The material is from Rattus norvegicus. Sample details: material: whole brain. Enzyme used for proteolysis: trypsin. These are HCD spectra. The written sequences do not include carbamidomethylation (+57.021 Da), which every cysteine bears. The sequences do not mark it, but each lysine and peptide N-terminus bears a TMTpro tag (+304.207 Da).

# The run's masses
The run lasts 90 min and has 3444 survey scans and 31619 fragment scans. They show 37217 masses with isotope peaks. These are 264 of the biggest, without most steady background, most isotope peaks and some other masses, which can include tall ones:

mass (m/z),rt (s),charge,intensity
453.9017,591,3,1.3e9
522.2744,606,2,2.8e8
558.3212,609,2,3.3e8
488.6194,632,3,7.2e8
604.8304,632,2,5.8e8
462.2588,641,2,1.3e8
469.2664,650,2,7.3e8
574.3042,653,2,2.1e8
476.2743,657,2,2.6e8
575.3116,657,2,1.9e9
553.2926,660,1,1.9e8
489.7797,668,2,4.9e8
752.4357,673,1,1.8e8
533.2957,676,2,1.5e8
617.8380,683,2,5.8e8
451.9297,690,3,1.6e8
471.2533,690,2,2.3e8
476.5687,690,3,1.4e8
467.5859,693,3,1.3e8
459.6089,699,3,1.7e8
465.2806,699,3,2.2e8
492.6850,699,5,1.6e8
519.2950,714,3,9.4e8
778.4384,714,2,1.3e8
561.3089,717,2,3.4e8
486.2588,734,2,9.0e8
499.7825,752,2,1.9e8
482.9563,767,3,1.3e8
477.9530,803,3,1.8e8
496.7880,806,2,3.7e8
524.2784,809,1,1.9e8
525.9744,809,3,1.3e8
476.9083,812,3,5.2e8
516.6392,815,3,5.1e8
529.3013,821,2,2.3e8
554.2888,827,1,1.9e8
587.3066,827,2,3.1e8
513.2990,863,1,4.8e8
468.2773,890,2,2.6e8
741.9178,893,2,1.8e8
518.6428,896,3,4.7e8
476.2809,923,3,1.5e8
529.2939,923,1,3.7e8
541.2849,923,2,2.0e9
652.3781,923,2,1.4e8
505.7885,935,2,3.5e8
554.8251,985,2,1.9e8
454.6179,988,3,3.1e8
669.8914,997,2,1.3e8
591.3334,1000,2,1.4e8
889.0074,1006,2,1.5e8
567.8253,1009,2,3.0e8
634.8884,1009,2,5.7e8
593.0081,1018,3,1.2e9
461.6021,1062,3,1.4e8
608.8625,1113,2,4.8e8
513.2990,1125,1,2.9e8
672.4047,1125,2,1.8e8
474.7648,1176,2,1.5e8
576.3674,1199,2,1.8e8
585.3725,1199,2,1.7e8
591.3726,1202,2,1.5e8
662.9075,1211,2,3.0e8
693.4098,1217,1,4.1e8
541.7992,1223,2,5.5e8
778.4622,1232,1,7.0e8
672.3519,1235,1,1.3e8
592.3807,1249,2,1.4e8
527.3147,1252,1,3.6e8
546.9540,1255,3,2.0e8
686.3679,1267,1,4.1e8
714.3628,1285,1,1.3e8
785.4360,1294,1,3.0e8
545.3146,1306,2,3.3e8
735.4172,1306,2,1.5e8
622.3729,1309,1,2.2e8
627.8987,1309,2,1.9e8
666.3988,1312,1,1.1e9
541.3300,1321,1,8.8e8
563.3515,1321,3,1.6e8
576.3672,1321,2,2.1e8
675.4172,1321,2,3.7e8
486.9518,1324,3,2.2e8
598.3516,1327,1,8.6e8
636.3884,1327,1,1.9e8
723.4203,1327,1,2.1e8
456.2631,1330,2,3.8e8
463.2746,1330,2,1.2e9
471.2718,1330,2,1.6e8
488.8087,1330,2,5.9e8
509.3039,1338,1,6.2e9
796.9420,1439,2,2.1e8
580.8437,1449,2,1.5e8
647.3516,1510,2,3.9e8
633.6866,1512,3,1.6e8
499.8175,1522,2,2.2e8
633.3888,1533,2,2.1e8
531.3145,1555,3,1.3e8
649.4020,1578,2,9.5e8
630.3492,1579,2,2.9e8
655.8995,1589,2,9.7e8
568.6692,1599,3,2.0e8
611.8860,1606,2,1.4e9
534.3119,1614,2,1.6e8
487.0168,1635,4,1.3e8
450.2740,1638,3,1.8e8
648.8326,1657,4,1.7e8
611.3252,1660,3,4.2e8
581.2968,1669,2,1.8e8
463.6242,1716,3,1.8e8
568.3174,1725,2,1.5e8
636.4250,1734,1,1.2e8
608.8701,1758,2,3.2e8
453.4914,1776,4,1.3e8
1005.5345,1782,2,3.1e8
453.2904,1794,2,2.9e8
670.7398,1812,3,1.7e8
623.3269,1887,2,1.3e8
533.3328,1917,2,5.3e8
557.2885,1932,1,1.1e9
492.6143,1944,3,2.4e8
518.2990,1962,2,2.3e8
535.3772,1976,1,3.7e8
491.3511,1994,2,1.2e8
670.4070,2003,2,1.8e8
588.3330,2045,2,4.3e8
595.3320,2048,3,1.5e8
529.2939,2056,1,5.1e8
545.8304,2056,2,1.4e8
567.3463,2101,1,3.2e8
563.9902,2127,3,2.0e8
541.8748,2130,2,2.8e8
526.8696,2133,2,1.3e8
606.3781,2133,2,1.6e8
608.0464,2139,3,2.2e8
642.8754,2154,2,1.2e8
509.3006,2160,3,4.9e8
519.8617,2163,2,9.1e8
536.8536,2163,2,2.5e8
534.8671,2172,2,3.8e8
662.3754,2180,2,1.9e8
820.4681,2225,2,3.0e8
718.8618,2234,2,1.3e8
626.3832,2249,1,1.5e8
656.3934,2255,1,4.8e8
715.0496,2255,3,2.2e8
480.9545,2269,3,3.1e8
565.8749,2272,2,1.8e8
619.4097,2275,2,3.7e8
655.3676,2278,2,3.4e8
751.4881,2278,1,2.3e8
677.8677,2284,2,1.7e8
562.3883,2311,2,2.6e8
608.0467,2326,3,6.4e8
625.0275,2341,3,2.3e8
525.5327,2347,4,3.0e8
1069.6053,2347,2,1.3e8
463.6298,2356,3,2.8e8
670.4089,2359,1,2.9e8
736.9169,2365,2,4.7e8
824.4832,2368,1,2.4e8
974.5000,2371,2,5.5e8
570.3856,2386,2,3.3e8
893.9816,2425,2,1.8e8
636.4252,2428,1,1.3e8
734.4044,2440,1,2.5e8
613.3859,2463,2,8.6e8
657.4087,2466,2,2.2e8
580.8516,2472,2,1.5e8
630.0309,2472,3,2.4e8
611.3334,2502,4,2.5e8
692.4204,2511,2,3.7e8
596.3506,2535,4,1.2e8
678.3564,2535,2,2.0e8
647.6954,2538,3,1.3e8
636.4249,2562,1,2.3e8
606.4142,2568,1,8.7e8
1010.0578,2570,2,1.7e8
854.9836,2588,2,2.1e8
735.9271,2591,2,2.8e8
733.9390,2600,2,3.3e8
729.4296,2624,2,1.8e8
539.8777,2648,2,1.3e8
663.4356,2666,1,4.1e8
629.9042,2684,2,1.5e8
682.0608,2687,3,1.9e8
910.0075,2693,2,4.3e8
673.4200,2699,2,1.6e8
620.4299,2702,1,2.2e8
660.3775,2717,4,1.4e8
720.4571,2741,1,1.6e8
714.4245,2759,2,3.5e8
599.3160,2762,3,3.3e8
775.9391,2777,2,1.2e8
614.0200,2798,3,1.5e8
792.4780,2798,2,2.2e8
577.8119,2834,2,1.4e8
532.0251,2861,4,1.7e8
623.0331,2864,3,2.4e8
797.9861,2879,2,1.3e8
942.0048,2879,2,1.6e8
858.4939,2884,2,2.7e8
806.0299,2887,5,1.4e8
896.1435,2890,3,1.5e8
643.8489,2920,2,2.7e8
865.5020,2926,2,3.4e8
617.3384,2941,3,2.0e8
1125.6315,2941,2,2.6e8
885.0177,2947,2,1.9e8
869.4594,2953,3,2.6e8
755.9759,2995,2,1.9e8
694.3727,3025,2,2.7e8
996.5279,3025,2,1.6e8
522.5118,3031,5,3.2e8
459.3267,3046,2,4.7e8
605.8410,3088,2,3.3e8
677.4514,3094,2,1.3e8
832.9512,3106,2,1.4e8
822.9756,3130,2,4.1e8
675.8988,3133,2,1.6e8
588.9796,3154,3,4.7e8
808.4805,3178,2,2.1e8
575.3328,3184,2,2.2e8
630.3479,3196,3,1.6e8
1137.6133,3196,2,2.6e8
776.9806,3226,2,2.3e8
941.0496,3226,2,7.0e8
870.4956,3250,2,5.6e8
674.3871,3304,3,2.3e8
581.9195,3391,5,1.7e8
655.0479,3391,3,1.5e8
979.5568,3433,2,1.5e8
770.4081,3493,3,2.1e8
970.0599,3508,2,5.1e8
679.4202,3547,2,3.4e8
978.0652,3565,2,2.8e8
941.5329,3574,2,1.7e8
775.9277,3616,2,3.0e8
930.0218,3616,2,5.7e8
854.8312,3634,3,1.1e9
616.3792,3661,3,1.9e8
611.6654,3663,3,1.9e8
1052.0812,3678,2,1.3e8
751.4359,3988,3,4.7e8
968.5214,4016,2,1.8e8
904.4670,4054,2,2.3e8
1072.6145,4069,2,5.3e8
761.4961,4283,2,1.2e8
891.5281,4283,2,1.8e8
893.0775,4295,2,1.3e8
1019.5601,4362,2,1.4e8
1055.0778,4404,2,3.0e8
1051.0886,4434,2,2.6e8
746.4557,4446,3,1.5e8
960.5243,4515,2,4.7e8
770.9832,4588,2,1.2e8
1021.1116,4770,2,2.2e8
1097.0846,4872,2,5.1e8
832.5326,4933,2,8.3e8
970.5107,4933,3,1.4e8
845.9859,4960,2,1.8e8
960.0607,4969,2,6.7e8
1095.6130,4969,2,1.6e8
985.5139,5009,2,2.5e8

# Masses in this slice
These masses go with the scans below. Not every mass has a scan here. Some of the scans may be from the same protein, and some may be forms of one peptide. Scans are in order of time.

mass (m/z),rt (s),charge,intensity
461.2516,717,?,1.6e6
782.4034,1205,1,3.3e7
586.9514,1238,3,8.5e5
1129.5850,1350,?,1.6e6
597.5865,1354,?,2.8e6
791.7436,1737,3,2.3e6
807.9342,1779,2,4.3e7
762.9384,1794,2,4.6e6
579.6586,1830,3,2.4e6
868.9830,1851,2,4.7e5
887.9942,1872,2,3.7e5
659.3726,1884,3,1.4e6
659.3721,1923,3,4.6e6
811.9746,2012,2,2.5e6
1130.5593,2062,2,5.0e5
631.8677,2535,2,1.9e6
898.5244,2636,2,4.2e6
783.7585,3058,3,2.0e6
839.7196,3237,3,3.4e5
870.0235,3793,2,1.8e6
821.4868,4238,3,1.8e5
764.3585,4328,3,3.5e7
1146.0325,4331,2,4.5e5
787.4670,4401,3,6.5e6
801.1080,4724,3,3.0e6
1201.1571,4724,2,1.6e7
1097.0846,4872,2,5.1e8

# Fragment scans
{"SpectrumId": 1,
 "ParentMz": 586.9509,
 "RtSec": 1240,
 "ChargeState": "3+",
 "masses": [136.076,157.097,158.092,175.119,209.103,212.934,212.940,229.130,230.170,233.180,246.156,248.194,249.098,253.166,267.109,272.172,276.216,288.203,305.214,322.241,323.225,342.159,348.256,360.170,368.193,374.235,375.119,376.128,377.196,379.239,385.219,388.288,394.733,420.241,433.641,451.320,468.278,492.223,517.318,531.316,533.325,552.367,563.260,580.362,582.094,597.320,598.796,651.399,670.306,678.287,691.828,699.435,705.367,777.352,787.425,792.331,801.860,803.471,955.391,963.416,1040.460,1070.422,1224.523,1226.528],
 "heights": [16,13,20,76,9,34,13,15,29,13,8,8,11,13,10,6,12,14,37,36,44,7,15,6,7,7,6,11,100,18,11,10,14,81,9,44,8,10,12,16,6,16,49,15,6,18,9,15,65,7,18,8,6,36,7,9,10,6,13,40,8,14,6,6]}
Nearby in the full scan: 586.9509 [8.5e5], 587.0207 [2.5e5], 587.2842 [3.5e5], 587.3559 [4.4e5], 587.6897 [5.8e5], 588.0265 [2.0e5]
Marked peaks:
m/z 175.119: y1 +R
m/z 246.156: y2 +A
m/z 377.196: y3 +M
m/z 492.223: y4 +D
m/z 563.260: y5 +A
m/z 678.287: y6 +D
m/z 792.331: y7 +N
m/z 955.391: y8 +Y
m/z 1070.422: y9 +D
m/z 1226.528: y10 +R
m/z 670.306: y11(2+) +I
m/z 420.241: b1 +D
m/z 533.325: b2 +I
m/z 598.796: b7(2+)
m/z 691.828: b9(2+) +AD
m/z 158.092: y1-NH3
m/z 229.130: y2-NH3
m/z 360.170: y3-NH3
m/z 787.425: b4-NH3
m/z 385.219: internal-IRD
m/z 136.076: immonium Y
m/z 305.214: whole tag
Interpretation: DIRDYNDADMAR (0.99)

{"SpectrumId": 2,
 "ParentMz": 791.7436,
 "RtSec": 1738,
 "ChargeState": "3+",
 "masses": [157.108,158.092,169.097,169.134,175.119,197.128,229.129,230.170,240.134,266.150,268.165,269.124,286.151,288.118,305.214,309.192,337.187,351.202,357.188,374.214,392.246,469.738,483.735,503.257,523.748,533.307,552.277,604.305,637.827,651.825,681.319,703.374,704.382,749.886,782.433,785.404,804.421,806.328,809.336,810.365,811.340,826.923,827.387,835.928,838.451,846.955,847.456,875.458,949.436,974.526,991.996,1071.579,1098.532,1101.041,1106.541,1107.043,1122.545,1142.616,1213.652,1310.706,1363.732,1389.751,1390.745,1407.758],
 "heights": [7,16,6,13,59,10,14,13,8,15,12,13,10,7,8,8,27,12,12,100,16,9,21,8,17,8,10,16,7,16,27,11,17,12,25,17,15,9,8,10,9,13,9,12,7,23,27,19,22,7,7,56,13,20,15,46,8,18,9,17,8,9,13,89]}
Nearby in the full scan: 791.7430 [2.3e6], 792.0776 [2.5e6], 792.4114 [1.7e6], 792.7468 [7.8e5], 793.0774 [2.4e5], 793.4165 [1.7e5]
Marked peaks:
m/z 175.119: y1 +R
m/z 374.214: y4 +GAA
m/z 503.257: y5 +E
m/z 604.305: y6 +T
m/z 703.374: y7 +V
m/z 804.421: y8 +T
m/z 875.458: y9 +A
m/z 974.526: y10 +V
m/z 1071.579: y11 +P
m/z 1142.616: y12 +A
m/z 1213.652: y13 +A
m/z 1310.706: y14 +P
m/z 1407.758: y15 +P
m/z 704.382: y15(2+)
m/z 782.433: y16(2+) +R
m/z 846.955: y17(2+) +E
m/z 392.246: b1 +S
m/z 552.277: b2 +C
m/z 681.319: b3 +E
m/z 810.365: b4 +E
m/z 483.735: b5(2+) +R
m/z 651.825: b9(2+)
m/z 749.886: b11(2+) +PV
m/z 785.404: b12(2+) +A
m/z 835.928: b13(2+) +T
m/z 157.108: y1-H2O
m/z 158.092: y1-NH3
m/z 229.129: y2-NH3
m/z 357.188: y4-NH3
m/z 1389.751: y15-H2O
m/z 949.436: b5-NH3
m/z 523.748: b6-NH3(2+)
m/z 826.923: b13-H2O(2+)
m/z 991.996: b16-NH3(2+)
m/z 169.097: internal-PA
m/z 169.134: internal-PV-CO
m/z 197.128: internal-PV
m/z 240.134: internal-PAA
m/z 266.150: internal-PPA
m/z 268.165: internal-APV
m/z 286.151: internal-ER
m/z 288.118: internal-TEG
m/z 337.187: internal-PPAA
m/z 533.307: internal-PPAAPV
m/z 305.214: whole tag
m/z 847.456: y17(2+) isotope
m/z 1390.745: y15-H2O isotope
Interpretation: SCEERPPAAPVATVTEGAAR (0.99)

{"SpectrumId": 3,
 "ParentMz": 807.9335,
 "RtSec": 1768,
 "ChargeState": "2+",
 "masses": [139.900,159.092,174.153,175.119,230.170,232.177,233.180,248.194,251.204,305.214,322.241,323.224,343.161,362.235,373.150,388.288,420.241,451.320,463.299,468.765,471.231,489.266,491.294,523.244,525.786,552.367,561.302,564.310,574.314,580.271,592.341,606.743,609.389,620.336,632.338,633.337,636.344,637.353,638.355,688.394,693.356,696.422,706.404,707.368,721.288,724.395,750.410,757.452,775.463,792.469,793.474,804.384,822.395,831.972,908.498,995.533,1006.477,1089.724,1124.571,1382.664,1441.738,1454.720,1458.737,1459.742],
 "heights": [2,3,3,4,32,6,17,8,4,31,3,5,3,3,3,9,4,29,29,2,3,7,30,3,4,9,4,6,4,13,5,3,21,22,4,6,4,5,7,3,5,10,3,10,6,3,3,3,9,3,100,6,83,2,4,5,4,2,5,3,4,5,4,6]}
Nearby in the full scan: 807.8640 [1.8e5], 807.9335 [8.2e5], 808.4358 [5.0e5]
Marked peaks:
m/z 451.320: y1 +K
m/z 552.367: y2 +T
m/z 609.389: y3 +G
m/z 696.422: y4 +S
m/z 793.474: y5 +P
m/z 908.498: y6 +D
m/z 995.533: y7 +S
m/z 1124.571: y8 +E
m/z 491.294: b1 +W
m/z 620.336: b2 +E
m/z 707.368: b3 +S
m/z 822.395: b4 +D
m/z 1006.477: b6 +PS
m/z 775.463: y5-H2O
m/z 489.266: y7-H2O(2+)
m/z 804.384: b4-H2O
m/z 463.299: a1
m/z 592.341: a2
m/z 343.161: internal-PSGT
m/z 159.092: immonium W
m/z 305.214: whole tag
Interpretation: WESDPSGTK (0.99)

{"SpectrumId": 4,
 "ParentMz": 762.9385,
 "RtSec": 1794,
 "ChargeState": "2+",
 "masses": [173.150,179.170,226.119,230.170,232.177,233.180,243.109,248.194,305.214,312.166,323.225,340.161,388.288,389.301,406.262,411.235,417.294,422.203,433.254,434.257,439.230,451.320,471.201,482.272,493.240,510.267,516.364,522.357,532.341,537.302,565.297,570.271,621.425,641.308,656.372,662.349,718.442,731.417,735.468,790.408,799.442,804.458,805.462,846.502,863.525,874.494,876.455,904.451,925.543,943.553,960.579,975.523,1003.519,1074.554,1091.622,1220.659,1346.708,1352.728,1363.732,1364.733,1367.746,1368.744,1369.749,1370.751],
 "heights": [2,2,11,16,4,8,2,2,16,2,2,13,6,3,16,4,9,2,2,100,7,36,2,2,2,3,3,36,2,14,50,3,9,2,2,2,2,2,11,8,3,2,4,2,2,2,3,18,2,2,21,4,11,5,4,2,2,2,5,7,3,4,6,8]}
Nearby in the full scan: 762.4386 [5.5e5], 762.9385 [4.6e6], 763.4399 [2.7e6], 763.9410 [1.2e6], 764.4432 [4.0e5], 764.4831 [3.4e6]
Marked peaks:
m/z 451.320: y1 +K
m/z 522.357: y2 +A
m/z 621.425: y3 +V
m/z 735.468: y4 +N
m/z 863.525: y5 +Q
m/z 960.579: y6 +P
m/z 1091.622: y7 +M
m/z 434.257: b1 +E
m/z 565.297: b2 +M
m/z 662.349: b3 +P
m/z 790.408: b4 +Q
m/z 904.451: b5 +N
m/z 1003.519: b6 +V
m/z 1074.554: b7 +A
m/z 718.442: y4-NH3
m/z 846.502: y5-NH3
m/z 943.553: y6-NH3
m/z 406.262: a1
m/z 537.302: a2
m/z 876.455: a5
m/z 975.523: a6
m/z 226.119: internal-PQ
m/z 243.109: internal-QN
m/z 340.161: internal-PQN
m/z 439.230: internal-PQNV
m/z 471.201: internal-MPQN
m/z 510.267: internal-PQNVA
m/z 305.214: whole tag
Interpretation: EMPQNVAK (0.99)

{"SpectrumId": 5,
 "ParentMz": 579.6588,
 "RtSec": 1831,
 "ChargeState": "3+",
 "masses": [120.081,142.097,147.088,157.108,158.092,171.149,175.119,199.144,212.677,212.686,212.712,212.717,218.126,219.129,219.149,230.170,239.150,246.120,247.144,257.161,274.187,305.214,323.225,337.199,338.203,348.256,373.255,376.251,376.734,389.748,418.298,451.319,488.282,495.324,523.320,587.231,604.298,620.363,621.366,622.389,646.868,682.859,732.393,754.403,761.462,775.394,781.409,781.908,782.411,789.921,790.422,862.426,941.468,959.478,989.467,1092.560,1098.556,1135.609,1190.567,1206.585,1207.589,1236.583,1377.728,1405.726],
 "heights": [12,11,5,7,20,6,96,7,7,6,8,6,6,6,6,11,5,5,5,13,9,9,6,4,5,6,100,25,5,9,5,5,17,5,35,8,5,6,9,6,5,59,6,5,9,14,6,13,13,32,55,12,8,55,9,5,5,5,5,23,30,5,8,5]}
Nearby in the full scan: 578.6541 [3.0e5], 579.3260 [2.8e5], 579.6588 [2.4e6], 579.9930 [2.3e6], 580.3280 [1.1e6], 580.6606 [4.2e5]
Marked peaks:
m/z 175.119: y1 +R
m/z 274.187: y2 +V
m/z 373.255: y3 +V
m/z 488.282: y4 +D
m/z 775.394: y7 +GTE
m/z 862.426: y8 +S
m/z 959.478: y9 +P
m/z 376.251: b1 +A
m/z 523.320: b2 +F
m/z 622.389: b3 +V
m/z 389.748: b4(2+) +R
m/z 682.859: b10(2+)
m/z 732.393: b11(2+) +V
m/z 157.108: y1-H2O
m/z 158.092: y1-NH3
m/z 257.161: y2-NH3
m/z 941.468: y9-H2O
m/z 1098.556: y10-NH3
m/z 761.462: b4-NH3
m/z 348.256: a1
m/z 495.324: a2
m/z 171.149: internal-VV-CO
m/z 199.144: internal-VV
m/z 219.149: internal-FV-CO
m/z 247.144: internal-FV
m/z 587.231: internal-PSGTED
m/z 120.081: immonium F
m/z 305.214: whole tag
Interpretation: AFVRPSGTEDVVR (0.99)

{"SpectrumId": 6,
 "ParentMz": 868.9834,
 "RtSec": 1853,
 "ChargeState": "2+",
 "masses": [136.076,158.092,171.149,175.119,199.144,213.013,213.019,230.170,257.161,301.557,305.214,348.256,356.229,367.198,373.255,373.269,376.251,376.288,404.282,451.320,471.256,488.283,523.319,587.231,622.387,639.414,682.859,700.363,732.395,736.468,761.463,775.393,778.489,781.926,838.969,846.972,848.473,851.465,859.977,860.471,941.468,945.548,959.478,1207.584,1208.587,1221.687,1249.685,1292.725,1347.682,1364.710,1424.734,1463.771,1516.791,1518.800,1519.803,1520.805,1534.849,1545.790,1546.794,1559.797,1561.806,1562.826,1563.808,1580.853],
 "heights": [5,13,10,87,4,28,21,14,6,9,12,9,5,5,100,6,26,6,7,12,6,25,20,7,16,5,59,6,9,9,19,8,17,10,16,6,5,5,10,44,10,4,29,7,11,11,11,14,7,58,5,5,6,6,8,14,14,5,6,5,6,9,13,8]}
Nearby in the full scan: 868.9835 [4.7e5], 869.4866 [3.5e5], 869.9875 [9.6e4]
The same neutral mass as scan 5, at another charge and at about the same time. Shared peaks include that scan's b3, b10(2+), b11(2+), y1, y3, y4, y7 and y9.
Marked peaks:
m/z 175.119: y1 +R
m/z 373.255: y3 +VV
m/z 488.283: y4 +D
m/z 775.393: y7 +GTE
m/z 959.478: y9 +PS
m/z 376.251: b1 +A
m/z 523.319: b2 +F
m/z 622.387: b3 +V
m/z 778.489: b4 +R
m/z 1249.685: b9
m/z 1364.710: b10 +D
m/z 682.859: b10(2+)
m/z 1463.771: b11 +V
m/z 732.395: b11(2+)
m/z 781.926: b12(2+) +V
m/z 158.092: y1-NH3
m/z 257.161: y2-NH3
m/z 356.229: y3-NH3
m/z 471.256: y4-NH3
m/z 700.363: y6-H2O
m/z 941.468: y9-H2O
m/z 761.463: b4-NH3
m/z 945.548: b6-NH3
m/z 1347.682: b10-NH3
m/z 348.256: a1
m/z 1221.687: a9
m/z 859.977: prec-H2O(2+)
m/z 860.471: prec-NH3(2+)
m/z 171.149: internal-VV-CO
m/z 199.144: internal-VV
m/z 587.231: internal-PSGTED
m/z 305.214: whole tag
Interpretation: AFVRPSGTEDVVR (0.99)

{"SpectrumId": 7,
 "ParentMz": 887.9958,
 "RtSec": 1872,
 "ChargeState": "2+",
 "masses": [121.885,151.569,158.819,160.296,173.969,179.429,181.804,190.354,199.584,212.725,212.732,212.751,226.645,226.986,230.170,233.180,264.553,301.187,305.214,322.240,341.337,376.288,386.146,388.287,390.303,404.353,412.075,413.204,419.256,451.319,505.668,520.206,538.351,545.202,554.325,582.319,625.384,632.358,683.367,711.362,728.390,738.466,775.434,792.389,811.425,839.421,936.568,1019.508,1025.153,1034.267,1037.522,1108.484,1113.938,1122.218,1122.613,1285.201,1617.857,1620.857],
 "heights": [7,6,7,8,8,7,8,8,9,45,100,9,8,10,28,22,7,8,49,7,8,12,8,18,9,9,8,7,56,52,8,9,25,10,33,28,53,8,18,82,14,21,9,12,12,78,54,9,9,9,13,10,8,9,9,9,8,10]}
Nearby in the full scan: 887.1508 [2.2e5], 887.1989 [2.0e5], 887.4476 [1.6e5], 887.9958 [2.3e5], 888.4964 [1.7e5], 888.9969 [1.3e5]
Marked peaks:
m/z 451.319: y1 +K
m/z 538.351: y2 +S
m/z 625.384: y3 +S
m/z 738.466: y4 +I
m/z 936.568: y6 +PT
m/z 419.256: b1 +N
m/z 582.319: b2 +Y
m/z 711.362: b3 +E
m/z 839.421: b4 +Q
m/z 1037.522: b6 +PT
m/z 1019.508: b6-H2O
m/z 554.325: a2
m/z 683.367: a3
m/z 811.425: a4
m/z 305.214: whole tag
Interpretation: NYEQPTISSK (0.99)

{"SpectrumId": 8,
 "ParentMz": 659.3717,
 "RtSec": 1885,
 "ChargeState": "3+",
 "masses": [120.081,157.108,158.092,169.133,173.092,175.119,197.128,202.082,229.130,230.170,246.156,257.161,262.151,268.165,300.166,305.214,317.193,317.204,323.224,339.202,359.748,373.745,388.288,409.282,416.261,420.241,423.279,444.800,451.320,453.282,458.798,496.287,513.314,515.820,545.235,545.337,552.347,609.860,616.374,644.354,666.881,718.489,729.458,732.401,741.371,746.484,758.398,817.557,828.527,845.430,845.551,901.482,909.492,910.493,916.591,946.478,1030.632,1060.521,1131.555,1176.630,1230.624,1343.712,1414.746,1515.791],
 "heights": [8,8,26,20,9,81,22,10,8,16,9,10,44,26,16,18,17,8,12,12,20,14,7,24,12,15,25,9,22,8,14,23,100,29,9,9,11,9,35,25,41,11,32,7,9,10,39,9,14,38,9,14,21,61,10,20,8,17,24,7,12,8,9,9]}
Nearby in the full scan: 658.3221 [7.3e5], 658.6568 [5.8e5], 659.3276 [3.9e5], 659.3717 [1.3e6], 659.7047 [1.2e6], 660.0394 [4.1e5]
Marked peaks:
m/z 175.119: y1 +R
m/z 246.156: y2 +A
m/z 317.193: y3 +A
m/z 416.261: y4 +V
m/z 513.314: y5 +P
m/z 257.161: y5(2+)
m/z 644.354: y6 +M
m/z 758.398: y7 +N
m/z 845.430: y8 +S
m/z 946.478: y9 +T
m/z 1060.521: y10 +N
m/z 1131.555: y11 +A
m/z 1230.624: y12 +V
m/z 1343.712: y13 +L
m/z 1414.746: y14 +A
m/z 1515.791: y15 +T
m/z 317.204: b3(2+) +RTA
m/z 746.484: b4 +L
m/z 373.745: b4(2+)
m/z 845.551: b5 +V
m/z 423.279: b5(2+)
m/z 916.591: b6 +A
m/z 458.798: b6(2+)
m/z 1030.632: b7 +N
m/z 515.820: b7(2+)
m/z 609.860: b9(2+) +TS
m/z 666.881: b10(2+) +N
m/z 732.401: b11(2+) +M
m/z 157.108: y1-H2O
m/z 158.092: y1-NH3
m/z 229.130: y2-NH3
m/z 300.166: y3-NH3
m/z 496.287: y5-NH3
m/z 741.371: y7-NH3
m/z 545.337: b2-NH3
m/z 616.374: b3-NH3
m/z 729.458: b4-NH3
m/z 828.527: b5-NH3
m/z 718.489: a4
m/z 817.557: a5
m/z 169.133: internal-PV-CO
m/z 173.092: internal-TA
m/z 197.128: internal-PV
m/z 202.082: internal-SN
m/z 268.165: internal-PVA
m/z 339.202: internal-PVAA
m/z 305.214: whole tag
Interpretation: RTALVANTSNMPVAAR (0.99)

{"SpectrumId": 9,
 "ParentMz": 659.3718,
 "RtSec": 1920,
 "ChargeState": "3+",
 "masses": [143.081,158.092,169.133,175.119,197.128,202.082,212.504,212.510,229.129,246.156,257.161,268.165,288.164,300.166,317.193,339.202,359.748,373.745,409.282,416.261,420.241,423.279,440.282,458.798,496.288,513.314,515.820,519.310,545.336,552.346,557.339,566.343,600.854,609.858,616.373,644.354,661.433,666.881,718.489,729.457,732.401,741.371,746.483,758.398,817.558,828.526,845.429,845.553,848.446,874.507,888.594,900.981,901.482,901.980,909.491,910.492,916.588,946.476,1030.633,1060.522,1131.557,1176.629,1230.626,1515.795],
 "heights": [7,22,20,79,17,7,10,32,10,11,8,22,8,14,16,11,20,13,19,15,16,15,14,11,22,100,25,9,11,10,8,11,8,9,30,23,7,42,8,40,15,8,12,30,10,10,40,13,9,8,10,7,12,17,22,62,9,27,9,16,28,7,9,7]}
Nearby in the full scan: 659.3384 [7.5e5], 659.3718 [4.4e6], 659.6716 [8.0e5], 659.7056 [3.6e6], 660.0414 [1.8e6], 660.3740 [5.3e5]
The same precursor as scan 8. Recurring here: scan 8's y6, y7, y8, y9, y10, y11, y12 and y15.
Marked peaks:
m/z 175.119: y1 +R
m/z 246.156: y2 +A
m/z 317.193: y3 +A
m/z 416.261: y4 +V
m/z 513.314: y5 +P
m/z 257.161: y5(2+)
m/z 644.354: y6 +M
m/z 758.398: y7 +N
m/z 845.429: y8 +S
m/z 946.476: y9 +T
m/z 1060.522: y10 +N
m/z 1131.557: y11 +A
m/z 1230.626: y12 +V
m/z 1515.795: y15 +TAL
m/z 746.483: b4
m/z 373.745: b4(2+)
m/z 845.553: b5 +V
m/z 423.279: b5(2+)
m/z 916.588: b6 +A
m/z 458.798: b6(2+)
m/z 1030.633: b7 +N
m/z 515.820: b7(2+)
m/z 566.343: b8(2+) +T
m/z 609.858: b9(2+) +S
m/z 666.881: b10(2+) +N
m/z 732.401: b11(2+) +M
m/z 158.092: y1-NH3
m/z 229.129: y2-NH3
m/z 300.166: y3-NH3
m/z 496.288: y5-NH3
m/z 741.371: y7-NH3
m/z 545.336: b2-NH3
m/z 616.373: b3-NH3
m/z 729.457: b4-NH3
m/z 828.526: b5-NH3
m/z 557.339: b8-H2O(2+)
m/z 600.854: b9-H2O(2+)
m/z 718.489: a4
m/z 817.558: a5
m/z 888.594: a6
m/z 143.081: internal-AA
m/z 169.133: internal-PV-CO
m/z 197.128: internal-PV
m/z 202.082: internal-SN
m/z 268.165: internal-PVA
m/z 339.202: internal-PVAA
Interpretation: RTALVANTSNMPVAAR (0.99)

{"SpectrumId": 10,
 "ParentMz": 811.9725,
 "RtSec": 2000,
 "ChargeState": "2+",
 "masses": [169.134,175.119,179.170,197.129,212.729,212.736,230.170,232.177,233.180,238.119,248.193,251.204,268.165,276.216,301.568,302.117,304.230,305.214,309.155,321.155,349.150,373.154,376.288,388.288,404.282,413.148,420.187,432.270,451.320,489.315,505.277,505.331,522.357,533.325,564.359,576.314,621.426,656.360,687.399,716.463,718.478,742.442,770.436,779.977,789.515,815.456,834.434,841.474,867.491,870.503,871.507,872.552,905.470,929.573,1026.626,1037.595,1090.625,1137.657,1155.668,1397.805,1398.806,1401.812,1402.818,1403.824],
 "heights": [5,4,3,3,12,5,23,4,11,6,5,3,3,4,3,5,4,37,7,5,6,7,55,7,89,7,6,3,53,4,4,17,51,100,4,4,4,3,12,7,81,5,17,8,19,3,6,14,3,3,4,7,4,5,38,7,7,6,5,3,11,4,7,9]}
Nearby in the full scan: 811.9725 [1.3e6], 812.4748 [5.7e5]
Marked peaks:
m/z 451.320: y1 +K
m/z 522.357: y2 +A
m/z 621.426: y3 +V
m/z 718.478: y4 +P
m/z 789.515: y5 +A
m/z 1090.625: y8 +PGM(ox)
m/z 404.282: b1 +V
m/z 533.325: b2 +E
m/z 687.399: b4 +PG
m/z 834.434: b5 +M(ox)
m/z 905.470: b6 +A
m/z 872.552: y6-CH4SO
m/z 929.573: y7-CH4SO
m/z 1026.626: y8-CH4SO
m/z 1155.668: y9-CH4SO
m/z 770.436: b5-CH4SO
m/z 841.474: b6-CH4SO
m/z 1037.595: b8-CH4SO
m/z 376.288: a1
m/z 505.331: a2
m/z 779.977: prec-CH4SO(2+)
m/z 169.134: internal-PV-CO
m/z 197.129: internal-PV
m/z 268.165: internal-APV
m/z 302.117: internal-PGM(ox)
m/z 373.154: internal-PGM(ox)A
m/z 305.214: whole tag
Interpretation: VEPGM(ox)APVAK (0.99)

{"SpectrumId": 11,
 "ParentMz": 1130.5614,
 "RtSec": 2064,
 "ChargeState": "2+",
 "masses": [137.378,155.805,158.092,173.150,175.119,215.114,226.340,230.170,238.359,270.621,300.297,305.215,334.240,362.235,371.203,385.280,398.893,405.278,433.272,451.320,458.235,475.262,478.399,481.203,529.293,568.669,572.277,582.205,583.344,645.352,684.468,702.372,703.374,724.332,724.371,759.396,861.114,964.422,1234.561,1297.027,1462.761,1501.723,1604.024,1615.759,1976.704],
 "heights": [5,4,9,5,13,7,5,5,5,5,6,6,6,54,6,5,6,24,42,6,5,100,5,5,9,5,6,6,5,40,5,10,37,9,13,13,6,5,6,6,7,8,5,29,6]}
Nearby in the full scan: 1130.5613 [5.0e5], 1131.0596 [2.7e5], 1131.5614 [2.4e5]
Marked peaks:
m/z 175.119: y1 +R
m/z 475.262: y5
m/z 703.374: y7 +LD
m/z 1234.561: y12
m/z 1501.723: y15 +PGL
m/z 1615.759: y17 +GG
m/z 362.235: b1 +G
m/z 433.272: b2 +A
m/z 645.352: b4 +PD
m/z 702.372: b5 +G
m/z 759.396: b6 +G
m/z 158.092: y1-NH3
m/z 215.114: y2-NH3
m/z 371.203: y4-NH3
m/z 458.235: y5-NH3
m/z 572.277: y6-H2O
m/z 334.240: a1
m/z 405.278: a2
m/z 481.203: internal-PDGGPG
m/z 305.215: whole tag
Interpretation: GAPDGGPGLSNSQDLDSGVGR (0.90)

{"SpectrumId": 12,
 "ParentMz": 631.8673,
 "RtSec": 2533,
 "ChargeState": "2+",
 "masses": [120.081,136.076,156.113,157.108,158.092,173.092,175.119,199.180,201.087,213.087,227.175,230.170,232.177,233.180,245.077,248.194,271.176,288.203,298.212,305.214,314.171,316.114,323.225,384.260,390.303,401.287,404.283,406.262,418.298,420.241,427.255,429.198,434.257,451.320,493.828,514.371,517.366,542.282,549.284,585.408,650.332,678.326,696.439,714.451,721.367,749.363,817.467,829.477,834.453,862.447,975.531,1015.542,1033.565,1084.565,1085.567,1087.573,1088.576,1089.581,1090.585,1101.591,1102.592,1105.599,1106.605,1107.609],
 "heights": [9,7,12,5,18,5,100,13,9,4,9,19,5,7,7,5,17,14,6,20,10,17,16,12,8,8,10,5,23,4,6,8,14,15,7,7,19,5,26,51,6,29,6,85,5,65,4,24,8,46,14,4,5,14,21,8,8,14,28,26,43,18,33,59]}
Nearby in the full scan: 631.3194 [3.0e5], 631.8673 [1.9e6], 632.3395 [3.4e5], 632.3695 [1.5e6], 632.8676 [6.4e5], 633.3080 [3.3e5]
Marked peaks:
m/z 175.119: y1 +R
m/z 288.203: y2 +I
m/z 401.287: y3 +L
m/z 514.371: y4 +L
m/z 585.408: y5 +A
m/z 714.451: y6 +E
m/z 829.477: y7 +D
m/z 434.257: b1 +E
m/z 549.284: b2 +D
m/z 678.326: b3 +E
m/z 749.363: b4 +A
m/z 862.447: b5 +L
m/z 975.531: b6 +L
m/z 157.108: y1-H2O
m/z 158.092: y1-NH3
m/z 271.176: y2-NH3
m/z 384.260: y3-NH3
m/z 696.439: y6-H2O
m/z 406.262: a1
m/z 650.332: a3
m/z 721.367: a4
m/z 834.453: a5
m/z 173.092: internal-EA-CO
m/z 199.180: internal-LL-CO
m/z 201.087: internal-EA
m/z 227.175: internal-LL
m/z 245.077: internal-DE
m/z 298.212: internal-ALL
m/z 314.171: internal-EAL
m/z 316.114: internal-DEA
m/z 427.255: internal-EALL
m/z 429.198: internal-DEAL
m/z 305.214: whole tag
Interpretation: EDEALLIR (0.99)

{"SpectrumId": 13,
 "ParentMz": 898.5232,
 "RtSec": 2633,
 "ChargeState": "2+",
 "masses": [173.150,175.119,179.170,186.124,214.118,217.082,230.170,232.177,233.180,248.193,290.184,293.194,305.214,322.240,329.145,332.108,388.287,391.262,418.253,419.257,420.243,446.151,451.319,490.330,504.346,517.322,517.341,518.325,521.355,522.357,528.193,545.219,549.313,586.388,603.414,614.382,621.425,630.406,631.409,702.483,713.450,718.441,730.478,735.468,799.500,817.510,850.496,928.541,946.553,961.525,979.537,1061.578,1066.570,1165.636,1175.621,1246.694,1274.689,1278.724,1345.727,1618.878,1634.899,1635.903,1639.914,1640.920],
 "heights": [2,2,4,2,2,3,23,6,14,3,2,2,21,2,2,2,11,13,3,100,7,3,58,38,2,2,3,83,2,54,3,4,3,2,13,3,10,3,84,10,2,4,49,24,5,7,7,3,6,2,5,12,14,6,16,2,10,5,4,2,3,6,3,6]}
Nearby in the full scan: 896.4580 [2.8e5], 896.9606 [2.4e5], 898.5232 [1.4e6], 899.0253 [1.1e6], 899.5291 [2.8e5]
Marked peaks:
m/z 451.319: y1 +K
m/z 522.357: y2 +A
m/z 621.425: y3 +V
m/z 735.468: y4 +N
m/z 850.496: y5 +D
m/z 979.537: y6 +E
m/z 1066.570: y7 +S
m/z 1165.636: y8 +V
m/z 1278.724: y9 +L
m/z 419.257: b1 +N
m/z 518.325: b2 +V
m/z 631.409: b3 +L
m/z 730.478: b4 +V
m/z 817.510: b5 +S
m/z 946.553: b6 +E
m/z 1061.578: b7 +D
m/z 1175.621: b8 +N
m/z 1274.689: b9 +V
m/z 1345.727: b10 +A
m/z 504.346: y2-H2O
m/z 718.441: y4-NH3
m/z 961.525: y6-H2O
m/z 614.382: b3-NH3
m/z 713.450: b4-NH3
m/z 799.500: b5-H2O
m/z 928.541: b6-H2O
m/z 391.262: a1
m/z 490.330: a2
m/z 603.414: a3
m/z 702.483: a4
m/z 1246.694: a9
m/z 186.124: internal-NV-CO
m/z 214.118: internal-NV
m/z 217.082: internal-SE
m/z 329.145: internal-DNV
m/z 332.108: internal-SED
m/z 446.151: internal-SEDN
m/z 305.214: whole tag
Interpretation: NVLVSEDNVAK (0.99)

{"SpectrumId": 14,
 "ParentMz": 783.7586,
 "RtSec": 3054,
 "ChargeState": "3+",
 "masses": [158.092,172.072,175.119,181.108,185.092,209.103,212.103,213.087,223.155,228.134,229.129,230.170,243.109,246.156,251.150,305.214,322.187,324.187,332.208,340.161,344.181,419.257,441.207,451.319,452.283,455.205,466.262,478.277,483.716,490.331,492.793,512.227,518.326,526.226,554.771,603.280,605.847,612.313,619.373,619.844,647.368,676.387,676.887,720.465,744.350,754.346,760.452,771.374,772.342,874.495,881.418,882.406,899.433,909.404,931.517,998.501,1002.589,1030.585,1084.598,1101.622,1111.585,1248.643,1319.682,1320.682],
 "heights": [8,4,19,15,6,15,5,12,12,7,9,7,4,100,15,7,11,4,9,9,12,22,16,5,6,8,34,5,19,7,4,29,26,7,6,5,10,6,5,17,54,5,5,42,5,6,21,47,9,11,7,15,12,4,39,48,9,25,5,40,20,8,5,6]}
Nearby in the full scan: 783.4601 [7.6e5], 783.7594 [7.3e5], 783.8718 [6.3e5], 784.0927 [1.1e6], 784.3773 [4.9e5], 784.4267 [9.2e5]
Marked peaks:
m/z 175.119: y1 +R
m/z 246.156: y2 +A
m/z 771.374: y7
m/z 899.433: y8 +Q
m/z 998.501: y9 +V
m/z 1111.585: y10 +L
m/z 1248.643: y11 +H
m/z 1319.682: y12 +A
m/z 419.257: b1 +N
m/z 518.326: b2 +V
m/z 647.368: b3 +E
m/z 760.452: b4 +L
m/z 874.495: b5 +N
m/z 931.517: b6 +G
m/z 1030.585: b7 +V
m/z 1101.622: b8 +A
m/z 619.844: b9(2+) +H
m/z 676.387: b10(2+) +L
m/z 158.092: y1-NH3
m/z 229.129: y2-NH3
m/z 754.346: y7-NH3
m/z 881.418: y8-H2O
m/z 882.406: y8-NH3
m/z 1084.598: b8-NH3
m/z 490.331: a2
m/z 619.373: a3
m/z 1002.589: a7
m/z 172.072: internal-NG
m/z 181.108: internal-AH-CO
m/z 209.103: internal-AH
m/z 212.103: internal-PN
m/z 223.155: internal-HL-CO
m/z 228.134: internal-LN
m/z 243.109: internal-NQ
m/z 251.150: internal-HL
m/z 322.187: internal-AHL
m/z 340.161: internal-QPN
m/z 478.277: internal-HLVQ
m/z 526.226: internal-PNQAD
m/z 305.214: whole tag
m/z 676.887: b10(2+) isotope
m/z 1320.682: y12 isotope
Interpretation: NVELNGVAHLVQPNQADAR (0.99)

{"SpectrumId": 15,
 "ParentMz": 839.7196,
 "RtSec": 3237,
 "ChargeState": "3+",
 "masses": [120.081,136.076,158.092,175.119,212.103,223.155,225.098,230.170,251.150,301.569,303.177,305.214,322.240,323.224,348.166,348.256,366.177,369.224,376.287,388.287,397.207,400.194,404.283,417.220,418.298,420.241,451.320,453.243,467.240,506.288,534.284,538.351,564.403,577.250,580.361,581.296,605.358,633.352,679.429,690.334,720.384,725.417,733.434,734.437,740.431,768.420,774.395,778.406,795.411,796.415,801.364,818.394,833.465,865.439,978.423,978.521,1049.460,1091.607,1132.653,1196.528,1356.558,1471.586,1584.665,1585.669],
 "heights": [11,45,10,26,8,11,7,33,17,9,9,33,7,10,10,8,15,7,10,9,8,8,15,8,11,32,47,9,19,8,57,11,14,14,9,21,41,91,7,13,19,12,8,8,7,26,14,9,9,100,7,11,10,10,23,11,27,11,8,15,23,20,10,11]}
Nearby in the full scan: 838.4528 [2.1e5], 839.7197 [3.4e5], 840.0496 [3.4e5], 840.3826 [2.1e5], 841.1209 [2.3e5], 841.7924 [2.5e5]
Marked peaks:
m/z 175.119: y1 +R
m/z 303.177: y2 +Q
m/z 417.220: y3 +N
m/z 577.250: y4 +C
m/z 690.334: y5 +L
m/z 818.394: y6 +Q
m/z 978.423: y7 +C
m/z 1049.460: y8 +A
m/z 1196.528: y9 +F
m/z 1356.558: y10 +C
m/z 1471.586: y11 +D
m/z 1584.665: y12 +L
m/z 420.241: b1 +D
m/z 534.284: b2 +N
m/z 633.352: b3 +V
m/z 796.415: b4 +Y
m/z 467.240: b5(2+) +H
m/z 581.296: b7(2+) +LD
m/z 158.092: y1-NH3
m/z 400.194: y3-NH3
m/z 801.364: y6-NH3
m/z 778.406: b4-H2O
m/z 506.288: a2
m/z 605.358: a3
m/z 768.420: a4
m/z 223.155: internal-HL-CO
m/z 251.150: internal-HL
m/z 366.177: internal-HLD
m/z 120.081: immonium F
m/z 136.076: immonium Y
m/z 305.214: whole tag
m/z 1585.669: y12 isotope
Interpretation: DNVYHLDCFACQLCNQR (0.99)

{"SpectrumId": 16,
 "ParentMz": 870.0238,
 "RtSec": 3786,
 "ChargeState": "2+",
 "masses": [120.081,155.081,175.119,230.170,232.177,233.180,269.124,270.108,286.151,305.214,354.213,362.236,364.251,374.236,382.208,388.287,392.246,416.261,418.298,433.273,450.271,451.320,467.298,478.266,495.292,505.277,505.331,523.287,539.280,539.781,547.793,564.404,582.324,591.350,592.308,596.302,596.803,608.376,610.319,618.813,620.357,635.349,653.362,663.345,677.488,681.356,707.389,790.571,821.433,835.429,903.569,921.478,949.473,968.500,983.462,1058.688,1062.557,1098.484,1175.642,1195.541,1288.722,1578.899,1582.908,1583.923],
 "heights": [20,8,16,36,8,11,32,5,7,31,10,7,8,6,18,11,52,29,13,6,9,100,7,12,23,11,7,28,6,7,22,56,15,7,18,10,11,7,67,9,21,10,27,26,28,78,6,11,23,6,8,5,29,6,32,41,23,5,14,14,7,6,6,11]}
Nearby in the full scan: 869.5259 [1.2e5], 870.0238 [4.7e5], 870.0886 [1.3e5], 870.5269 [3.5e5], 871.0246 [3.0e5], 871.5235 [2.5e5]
Marked peaks:
m/z 451.320: y1 +K
m/z 564.404: y2 +L
m/z 677.488: y3 +L
m/z 790.571: y4 +L
m/z 1058.688: y7 +PGN
m/z 392.246: b1 +S
m/z 523.287: b2 +M
m/z 610.319: b3 +S
m/z 681.356: b4 +A
m/z 835.429: b6 +PG
m/z 949.473: b7 +N
m/z 1062.557: b8 +L
m/z 1175.642: b9 +L
m/z 1288.722: b10 +L
m/z 505.277: b2-H2O
m/z 592.308: b3-H2O
m/z 663.345: b4-H2O
m/z 364.251: a1
m/z 495.292: a2
m/z 582.324: a3
m/z 653.362: a4
m/z 921.478: a7
m/z 155.081: internal-PG
m/z 269.124: internal-PGN
m/z 382.208: internal-PGNL
m/z 608.376: internal-PGNLLL
m/z 305.214: whole tag
Interpretation: SMSAPGNLLLK (0.99)

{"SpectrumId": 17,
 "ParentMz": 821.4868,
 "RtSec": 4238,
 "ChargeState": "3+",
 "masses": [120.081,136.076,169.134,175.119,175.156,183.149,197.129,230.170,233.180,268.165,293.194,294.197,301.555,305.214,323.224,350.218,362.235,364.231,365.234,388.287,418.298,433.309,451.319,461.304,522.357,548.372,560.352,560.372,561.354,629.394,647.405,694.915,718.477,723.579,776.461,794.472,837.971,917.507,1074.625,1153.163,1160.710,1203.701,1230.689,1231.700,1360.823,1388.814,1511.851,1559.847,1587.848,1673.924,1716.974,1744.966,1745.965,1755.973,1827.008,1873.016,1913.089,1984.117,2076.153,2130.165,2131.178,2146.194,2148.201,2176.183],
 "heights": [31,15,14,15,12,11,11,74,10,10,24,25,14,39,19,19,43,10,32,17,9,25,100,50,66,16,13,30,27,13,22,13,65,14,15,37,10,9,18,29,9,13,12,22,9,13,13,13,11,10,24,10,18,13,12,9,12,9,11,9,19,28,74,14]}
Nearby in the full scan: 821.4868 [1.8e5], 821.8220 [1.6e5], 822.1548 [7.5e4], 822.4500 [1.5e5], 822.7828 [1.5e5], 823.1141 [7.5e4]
Against scan 10, the neutral mass is about 839.51 Da heavier. Recurring here: scan 10's y1, y2 and y4. Moved by the same mass: that scan's b5 to 1673.924 (b13 here), b6 to 1744.966 (b14 here).
Marked peaks:
m/z 451.319: y1 +K
m/z 522.357: y2 +A
m/z 718.477: y4 +PV
m/z 1074.625: y8
m/z 362.235: b1 +G
m/z 461.304: b2 +V
m/z 560.372: b3 +V
m/z 647.405: b4 +S
m/z 794.472: b5 +F
m/z 1160.710: b8 +PIR
m/z 1388.814: b10 +VE
m/z 694.915: b10(2+)
m/z 1673.924: b13 +PGM
m/z 1744.966: b14 +A
m/z 629.394: b4-H2O
m/z 776.461: b5-H2O
m/z 433.309: a2
m/z 1360.823: a10
m/z 1716.974: a14
m/z 169.134: internal-PV-CO
m/z 197.129: internal-PV
m/z 268.165: internal-APV
m/z 120.081: immonium F
m/z 305.214: whole tag
m/z 1745.965: b14 isotope
Interpretation: GVVSFPIRVEPGMAPVAK (0.99)

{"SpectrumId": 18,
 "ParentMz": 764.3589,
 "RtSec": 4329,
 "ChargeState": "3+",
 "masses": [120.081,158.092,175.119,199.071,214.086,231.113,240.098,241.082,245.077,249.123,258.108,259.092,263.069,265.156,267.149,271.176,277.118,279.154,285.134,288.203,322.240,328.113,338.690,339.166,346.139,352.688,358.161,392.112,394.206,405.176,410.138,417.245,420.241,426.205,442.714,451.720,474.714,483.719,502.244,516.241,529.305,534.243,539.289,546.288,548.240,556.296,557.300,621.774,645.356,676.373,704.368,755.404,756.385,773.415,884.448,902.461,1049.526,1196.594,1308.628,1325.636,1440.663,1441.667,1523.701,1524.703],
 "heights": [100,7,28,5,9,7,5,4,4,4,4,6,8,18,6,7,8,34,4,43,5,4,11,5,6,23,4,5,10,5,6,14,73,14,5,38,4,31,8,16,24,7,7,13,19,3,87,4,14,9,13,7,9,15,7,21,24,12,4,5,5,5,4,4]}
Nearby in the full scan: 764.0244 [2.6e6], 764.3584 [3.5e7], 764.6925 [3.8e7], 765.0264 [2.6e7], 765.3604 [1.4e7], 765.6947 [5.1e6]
Marked peaks:
m/z 175.119: y1 +R
m/z 288.203: y2 +I
m/z 417.245: y3 +E
m/z 546.288: y4 +E
m/z 645.356: y5 +V
m/z 773.415: y6 +Q
m/z 902.461: y7 +E
m/z 1049.526: y8 +F
m/z 1196.594: y9 +F
m/z 1325.636: y10 +E
m/z 1440.663: y11 +D
m/z 420.241: b1 +D
m/z 557.300: b2 +H
m/z 279.154: b2(2+)
m/z 704.368: b3 +F
m/z 352.688: b3(2+)
m/z 426.205: b4(2+) +M(ox)
m/z 483.719: b5(2+) +D
m/z 548.240: b6(2+) +E
m/z 621.774: b7(2+) +F
m/z 158.092: y1-NH3
m/z 271.176: y2-NH3
m/z 755.404: y6-H2O
m/z 756.385: y6-NH3
m/z 884.448: y7-H2O
m/z 1523.701: y12-CH4SO
m/z 539.289: b2-H2O
m/z 474.714: b5-H2O(2+)
m/z 529.305: a2
m/z 676.373: a3
m/z 240.098: internal-EQ-H2O
m/z 241.082: internal-EE-H2O
m/z 245.077: internal-DE
m/z 249.123: internal-EF-CO
m/z 258.108: internal-EQ
m/z 259.092: internal-EE
m/z 263.069: internal-M(ox)D
m/z 277.118: internal-EF
m/z 285.134: internal-HF
m/z 358.161: internal-VEE
m/z 392.112: internal-M(ox)DE
m/z 405.176: internal-FEQ
m/z 410.138: internal-FM(ox)D
m/z 120.081: immonium F
m/z 1441.667: y11 isotope
m/z 1524.703: y12-CH4SO isotope
Interpretation: DHFM(ox)DEFFEQVEEIR (0.99)

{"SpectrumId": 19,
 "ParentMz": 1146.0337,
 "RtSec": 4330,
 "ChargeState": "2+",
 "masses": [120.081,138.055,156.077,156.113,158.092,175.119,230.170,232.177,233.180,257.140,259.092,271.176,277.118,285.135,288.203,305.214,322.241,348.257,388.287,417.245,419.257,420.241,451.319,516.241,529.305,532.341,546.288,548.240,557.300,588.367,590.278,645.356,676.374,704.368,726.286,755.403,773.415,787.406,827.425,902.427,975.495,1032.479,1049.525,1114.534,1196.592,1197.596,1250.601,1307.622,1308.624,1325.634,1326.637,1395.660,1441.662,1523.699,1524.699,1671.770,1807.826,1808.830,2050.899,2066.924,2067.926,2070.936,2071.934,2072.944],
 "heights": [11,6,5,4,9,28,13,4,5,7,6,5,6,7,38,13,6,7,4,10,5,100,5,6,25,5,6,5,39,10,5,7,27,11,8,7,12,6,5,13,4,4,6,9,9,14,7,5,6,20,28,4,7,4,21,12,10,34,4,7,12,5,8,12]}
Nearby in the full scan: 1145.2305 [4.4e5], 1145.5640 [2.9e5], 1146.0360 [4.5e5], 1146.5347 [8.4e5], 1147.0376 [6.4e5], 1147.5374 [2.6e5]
The same neutral mass as scan 18, at another charge and at about the same time. Shared peaks include scan 18's y2, y3, y4, y5, y6, y8, y9 and y10.
Marked peaks:
m/z 175.119: y1 +R
m/z 288.203: y2 +I
m/z 417.245: y3 +E
m/z 546.288: y4 +E
m/z 645.356: y5 +V
m/z 773.415: y6 +Q
m/z 1049.525: y8 +FE
m/z 1196.592: y9 +F
m/z 1325.634: y10 +E
m/z 420.241: b1 +D
m/z 557.300: b2 +H
m/z 704.368: b3 +F
m/z 158.092: y1-NH3
m/z 271.176: y2-NH3
m/z 755.403: y6-H2O
m/z 1307.622: y10-H2O
m/z 1523.699: y12-CH4SO
m/z 1807.826: y14-CH4SO
m/z 787.406: b4-CH4SO
m/z 902.427: b5-CH4SO
m/z 529.305: a2
m/z 676.374: a3
m/z 257.140: internal-HF-CO
m/z 259.092: internal-EE
m/z 277.118: internal-EF
m/z 285.135: internal-HF
m/z 120.081: immonium F
m/z 305.214: whole tag
m/z 1308.624: y10-H2O isotope
m/z 1326.637: y10 isotope
Interpretation: DHFM(ox)DEFFEQVEEIR (0.99)

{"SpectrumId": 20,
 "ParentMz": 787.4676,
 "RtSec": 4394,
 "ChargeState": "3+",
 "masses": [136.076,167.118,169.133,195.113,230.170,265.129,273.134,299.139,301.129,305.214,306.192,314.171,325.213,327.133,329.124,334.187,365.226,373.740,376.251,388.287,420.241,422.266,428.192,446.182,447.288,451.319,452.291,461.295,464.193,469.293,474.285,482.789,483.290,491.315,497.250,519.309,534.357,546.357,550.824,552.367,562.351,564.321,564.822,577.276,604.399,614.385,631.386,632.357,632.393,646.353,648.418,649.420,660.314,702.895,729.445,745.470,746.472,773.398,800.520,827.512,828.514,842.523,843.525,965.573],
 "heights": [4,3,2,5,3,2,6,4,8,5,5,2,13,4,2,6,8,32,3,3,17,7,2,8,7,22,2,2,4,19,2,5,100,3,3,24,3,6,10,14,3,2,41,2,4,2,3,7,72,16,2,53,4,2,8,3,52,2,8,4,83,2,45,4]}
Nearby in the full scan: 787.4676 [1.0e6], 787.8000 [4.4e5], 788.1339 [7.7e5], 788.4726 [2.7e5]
Marked peaks:
m/z 451.319: y1 +K
m/z 552.367: y2 +T
m/z 649.420: y3 +P
m/z 325.213: y3(2+)
m/z 746.472: y4 +P
m/z 373.740: y4(2+)
m/z 843.525: y5 +P
m/z 422.266: y5(2+)
m/z 420.241: b1 +D
m/z 519.309: b2 +V
m/z 632.393: b3 +I
m/z 729.445: b4 +P
m/z 828.514: b5 +V
m/z 965.573: b6 +H
m/z 483.290: b6(2+)
m/z 564.822: b7(2+) +Y
m/z 646.353: b8(2+) +Y
m/z 702.895: b9(2+) +L
m/z 534.357: y2-H2O
m/z 365.226: y4-NH3(2+)
m/z 614.385: b3-H2O
m/z 474.285: b6-H2O(2+)
m/z 491.315: a2
m/z 604.399: a3
m/z 800.520: a5
m/z 167.118: internal-PP-CO
m/z 195.113: internal-PP
m/z 273.134: internal-HY-CO
m/z 299.139: internal-YY-CO
m/z 301.129: internal-HY
m/z 327.133: internal-YY
m/z 334.187: internal-PVH
m/z 464.193: internal-HYY
m/z 497.250: internal-PVHY
m/z 577.276: internal-HYYL
m/z 660.314: internal-PVHYY
m/z 773.398: internal-PVHYYL
m/z 136.076: immonium Y
m/z 305.214: whole tag
Interpretation: DVIPVHYYLIPPPTK (0.99)

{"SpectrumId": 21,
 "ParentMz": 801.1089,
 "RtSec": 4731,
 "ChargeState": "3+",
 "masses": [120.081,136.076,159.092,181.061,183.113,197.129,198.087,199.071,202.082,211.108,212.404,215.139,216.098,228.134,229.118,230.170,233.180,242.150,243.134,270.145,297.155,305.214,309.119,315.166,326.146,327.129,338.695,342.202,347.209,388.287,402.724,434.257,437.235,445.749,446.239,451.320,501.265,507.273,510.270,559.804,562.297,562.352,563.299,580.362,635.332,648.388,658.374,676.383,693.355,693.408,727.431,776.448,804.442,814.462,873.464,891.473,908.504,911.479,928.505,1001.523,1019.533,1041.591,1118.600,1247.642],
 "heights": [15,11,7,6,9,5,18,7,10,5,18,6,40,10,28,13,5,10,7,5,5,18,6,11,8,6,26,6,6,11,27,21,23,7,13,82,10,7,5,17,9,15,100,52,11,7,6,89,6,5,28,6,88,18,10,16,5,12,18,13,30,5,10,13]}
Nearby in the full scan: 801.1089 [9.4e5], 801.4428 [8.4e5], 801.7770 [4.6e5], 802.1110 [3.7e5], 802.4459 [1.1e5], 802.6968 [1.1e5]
Marked peaks:
m/z 451.320: y1 +K
m/z 580.362: y2 +E
m/z 727.431: y3 +F
m/z 814.462: y4 +S
m/z 928.505: y5 +N
m/z 1041.591: y6 +L
m/z 434.257: b1 +E
m/z 563.299: b2 +E
m/z 676.383: b3 +L
m/z 804.442: b4 +Q
m/z 891.473: b5 +S
m/z 1019.533: b6 +Q
m/z 1118.600: b7 +V
m/z 1247.642: b8 +E
m/z 562.352: y2-H2O
m/z 911.479: y5-NH3
m/z 658.374: b3-H2O
m/z 873.464: b5-H2O
m/z 1001.523: b6-H2O
m/z 648.388: a3
m/z 776.448: a4
m/z 198.087: internal-QS-H2O
m/z 202.082: internal-NS
m/z 211.108: internal-VE-H2O
m/z 215.139: internal-EL-CO
m/z 216.098: internal-QS
m/z 228.134: internal-QV
m/z 229.118: internal-VE
m/z 242.150: internal-LQ
m/z 243.134: internal-EL
m/z 297.155: internal-SQV-H2O
m/z 315.166: internal-SQV
m/z 342.202: internal-VEL
m/z 120.081: immonium F
m/z 305.214: whole tag
Interpretation: EELQSQVELLNSFEK (0.99)

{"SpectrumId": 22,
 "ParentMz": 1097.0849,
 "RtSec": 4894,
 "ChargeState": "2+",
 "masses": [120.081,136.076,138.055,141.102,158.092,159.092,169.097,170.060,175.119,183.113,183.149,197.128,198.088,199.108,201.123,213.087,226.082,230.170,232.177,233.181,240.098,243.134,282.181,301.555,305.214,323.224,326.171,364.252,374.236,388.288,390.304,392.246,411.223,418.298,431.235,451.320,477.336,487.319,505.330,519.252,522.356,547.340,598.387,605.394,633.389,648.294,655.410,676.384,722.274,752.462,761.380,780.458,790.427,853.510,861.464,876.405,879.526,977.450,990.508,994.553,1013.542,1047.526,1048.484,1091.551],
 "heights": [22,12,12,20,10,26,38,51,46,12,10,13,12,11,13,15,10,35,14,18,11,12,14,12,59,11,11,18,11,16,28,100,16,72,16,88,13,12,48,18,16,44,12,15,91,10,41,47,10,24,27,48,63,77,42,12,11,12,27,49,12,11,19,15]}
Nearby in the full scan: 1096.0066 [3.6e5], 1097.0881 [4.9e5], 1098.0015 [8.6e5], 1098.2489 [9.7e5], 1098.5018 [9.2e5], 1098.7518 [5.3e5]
Marked peaks:
m/z 451.320: y1 +K
m/z 598.387: y2 +F
m/z 655.410: y3 +G
m/z 853.510: y5 +PT
m/z 1013.542: y6 +C
m/z 392.246: b1 +S
m/z 505.330: b2 +I
m/z 633.389: b3 +Q
m/z 780.458: b4 +F
m/z 879.526: b5 +V
m/z 994.553: b6 +D
m/z 487.319: b2-H2O
m/z 364.252: a1
m/z 477.336: a2
m/z 605.394: a3
m/z 752.462: a4
m/z 120.081: immonium F
m/z 159.092: immonium W
m/z 305.214: whole tag
Interpretation: SIQFVDWCPTGFK (0.99)

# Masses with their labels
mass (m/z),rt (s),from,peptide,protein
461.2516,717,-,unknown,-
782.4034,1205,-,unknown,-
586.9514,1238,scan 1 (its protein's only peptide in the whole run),DIRDYNDADMAR,Mesd (rests on one peptide)
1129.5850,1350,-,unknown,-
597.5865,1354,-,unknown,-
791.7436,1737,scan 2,SCEERPPAAPVATVTEGAAR,Trmt1
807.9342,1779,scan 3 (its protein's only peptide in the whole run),WESDPSGTK,App (rests on one peptide)
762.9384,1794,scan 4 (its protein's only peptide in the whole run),EMPQNVAK,Nova1 (rests on one peptide)
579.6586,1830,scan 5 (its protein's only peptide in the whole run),AFVRPSGTEDVVR,Pgm3 (rests on one peptide)
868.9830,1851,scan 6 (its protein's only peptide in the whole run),AFVRPSGTEDVVR,Pgm3 (rests on one peptide)
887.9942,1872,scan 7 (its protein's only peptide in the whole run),NYEQPTISSK,Spata6 (rests on one peptide)
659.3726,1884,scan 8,RTALVANTSNMPVAAR,Atp6v1a
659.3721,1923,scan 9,RTALVANTSNMPVAAR,Atp6v1a
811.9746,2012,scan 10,VEPGM(ox)APVAK,A1m
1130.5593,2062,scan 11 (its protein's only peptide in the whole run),GAPDGGPGLSNSQDLDSGVGR,Pdzd4 (rests on one peptide)
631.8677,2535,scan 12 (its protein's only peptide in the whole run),EDEALLIR,Myo5b (rests on one peptide)
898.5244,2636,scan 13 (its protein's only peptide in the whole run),NVLVSEDNVAK,Csk (rests on one peptide)
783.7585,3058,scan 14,NVELNGVAHLVQPNQADAR,Trmt1
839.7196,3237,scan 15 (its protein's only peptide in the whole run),DNVYHLDCFACQLCNQR,Lmo3 (rests on one peptide)
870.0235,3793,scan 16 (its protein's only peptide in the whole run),SMSAPGNLLLK,Camkk1 (rests on one peptide)
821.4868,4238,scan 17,GVVSFPIRVEPGMAPVAK,A1m
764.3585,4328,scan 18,DHFM(ox)DEFFEQVEEIR,Stx1b
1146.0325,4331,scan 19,DHFM(ox)DEFFEQVEEIR,Stx1b
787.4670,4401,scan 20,DVIPVHYYLIPPPTK,Tpp2
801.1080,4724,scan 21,EELQSQVELLNSFEK,Tpp2
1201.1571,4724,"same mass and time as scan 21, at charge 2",EELQSQVELLNSFEK,Tpp2
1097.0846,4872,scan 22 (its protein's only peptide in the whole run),SIQFVDWCPTGFK,Tuba1b (or a close relative) (rests on one peptide)

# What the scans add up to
- Scans 2 and 14: 2 peptides of tRNA (guanine(26)-N(2))-dimethyltransferase (Trmt1, A0A140UHW6). These scans cover residues 45-64 and 195-213 of its 663 residues.
- Scans 10 and 17: 2 peptides of Alpha-1-macroglobulin (A1m, Q63041). These scans cover residues 521-538 of its 1500 residues.
- Scans 20 and 21: 2 peptides of Tripeptidyl-peptidase 2 (Tpp2, Q64560). These scans cover residues 172-186 and 985-999 of its 1249 residues.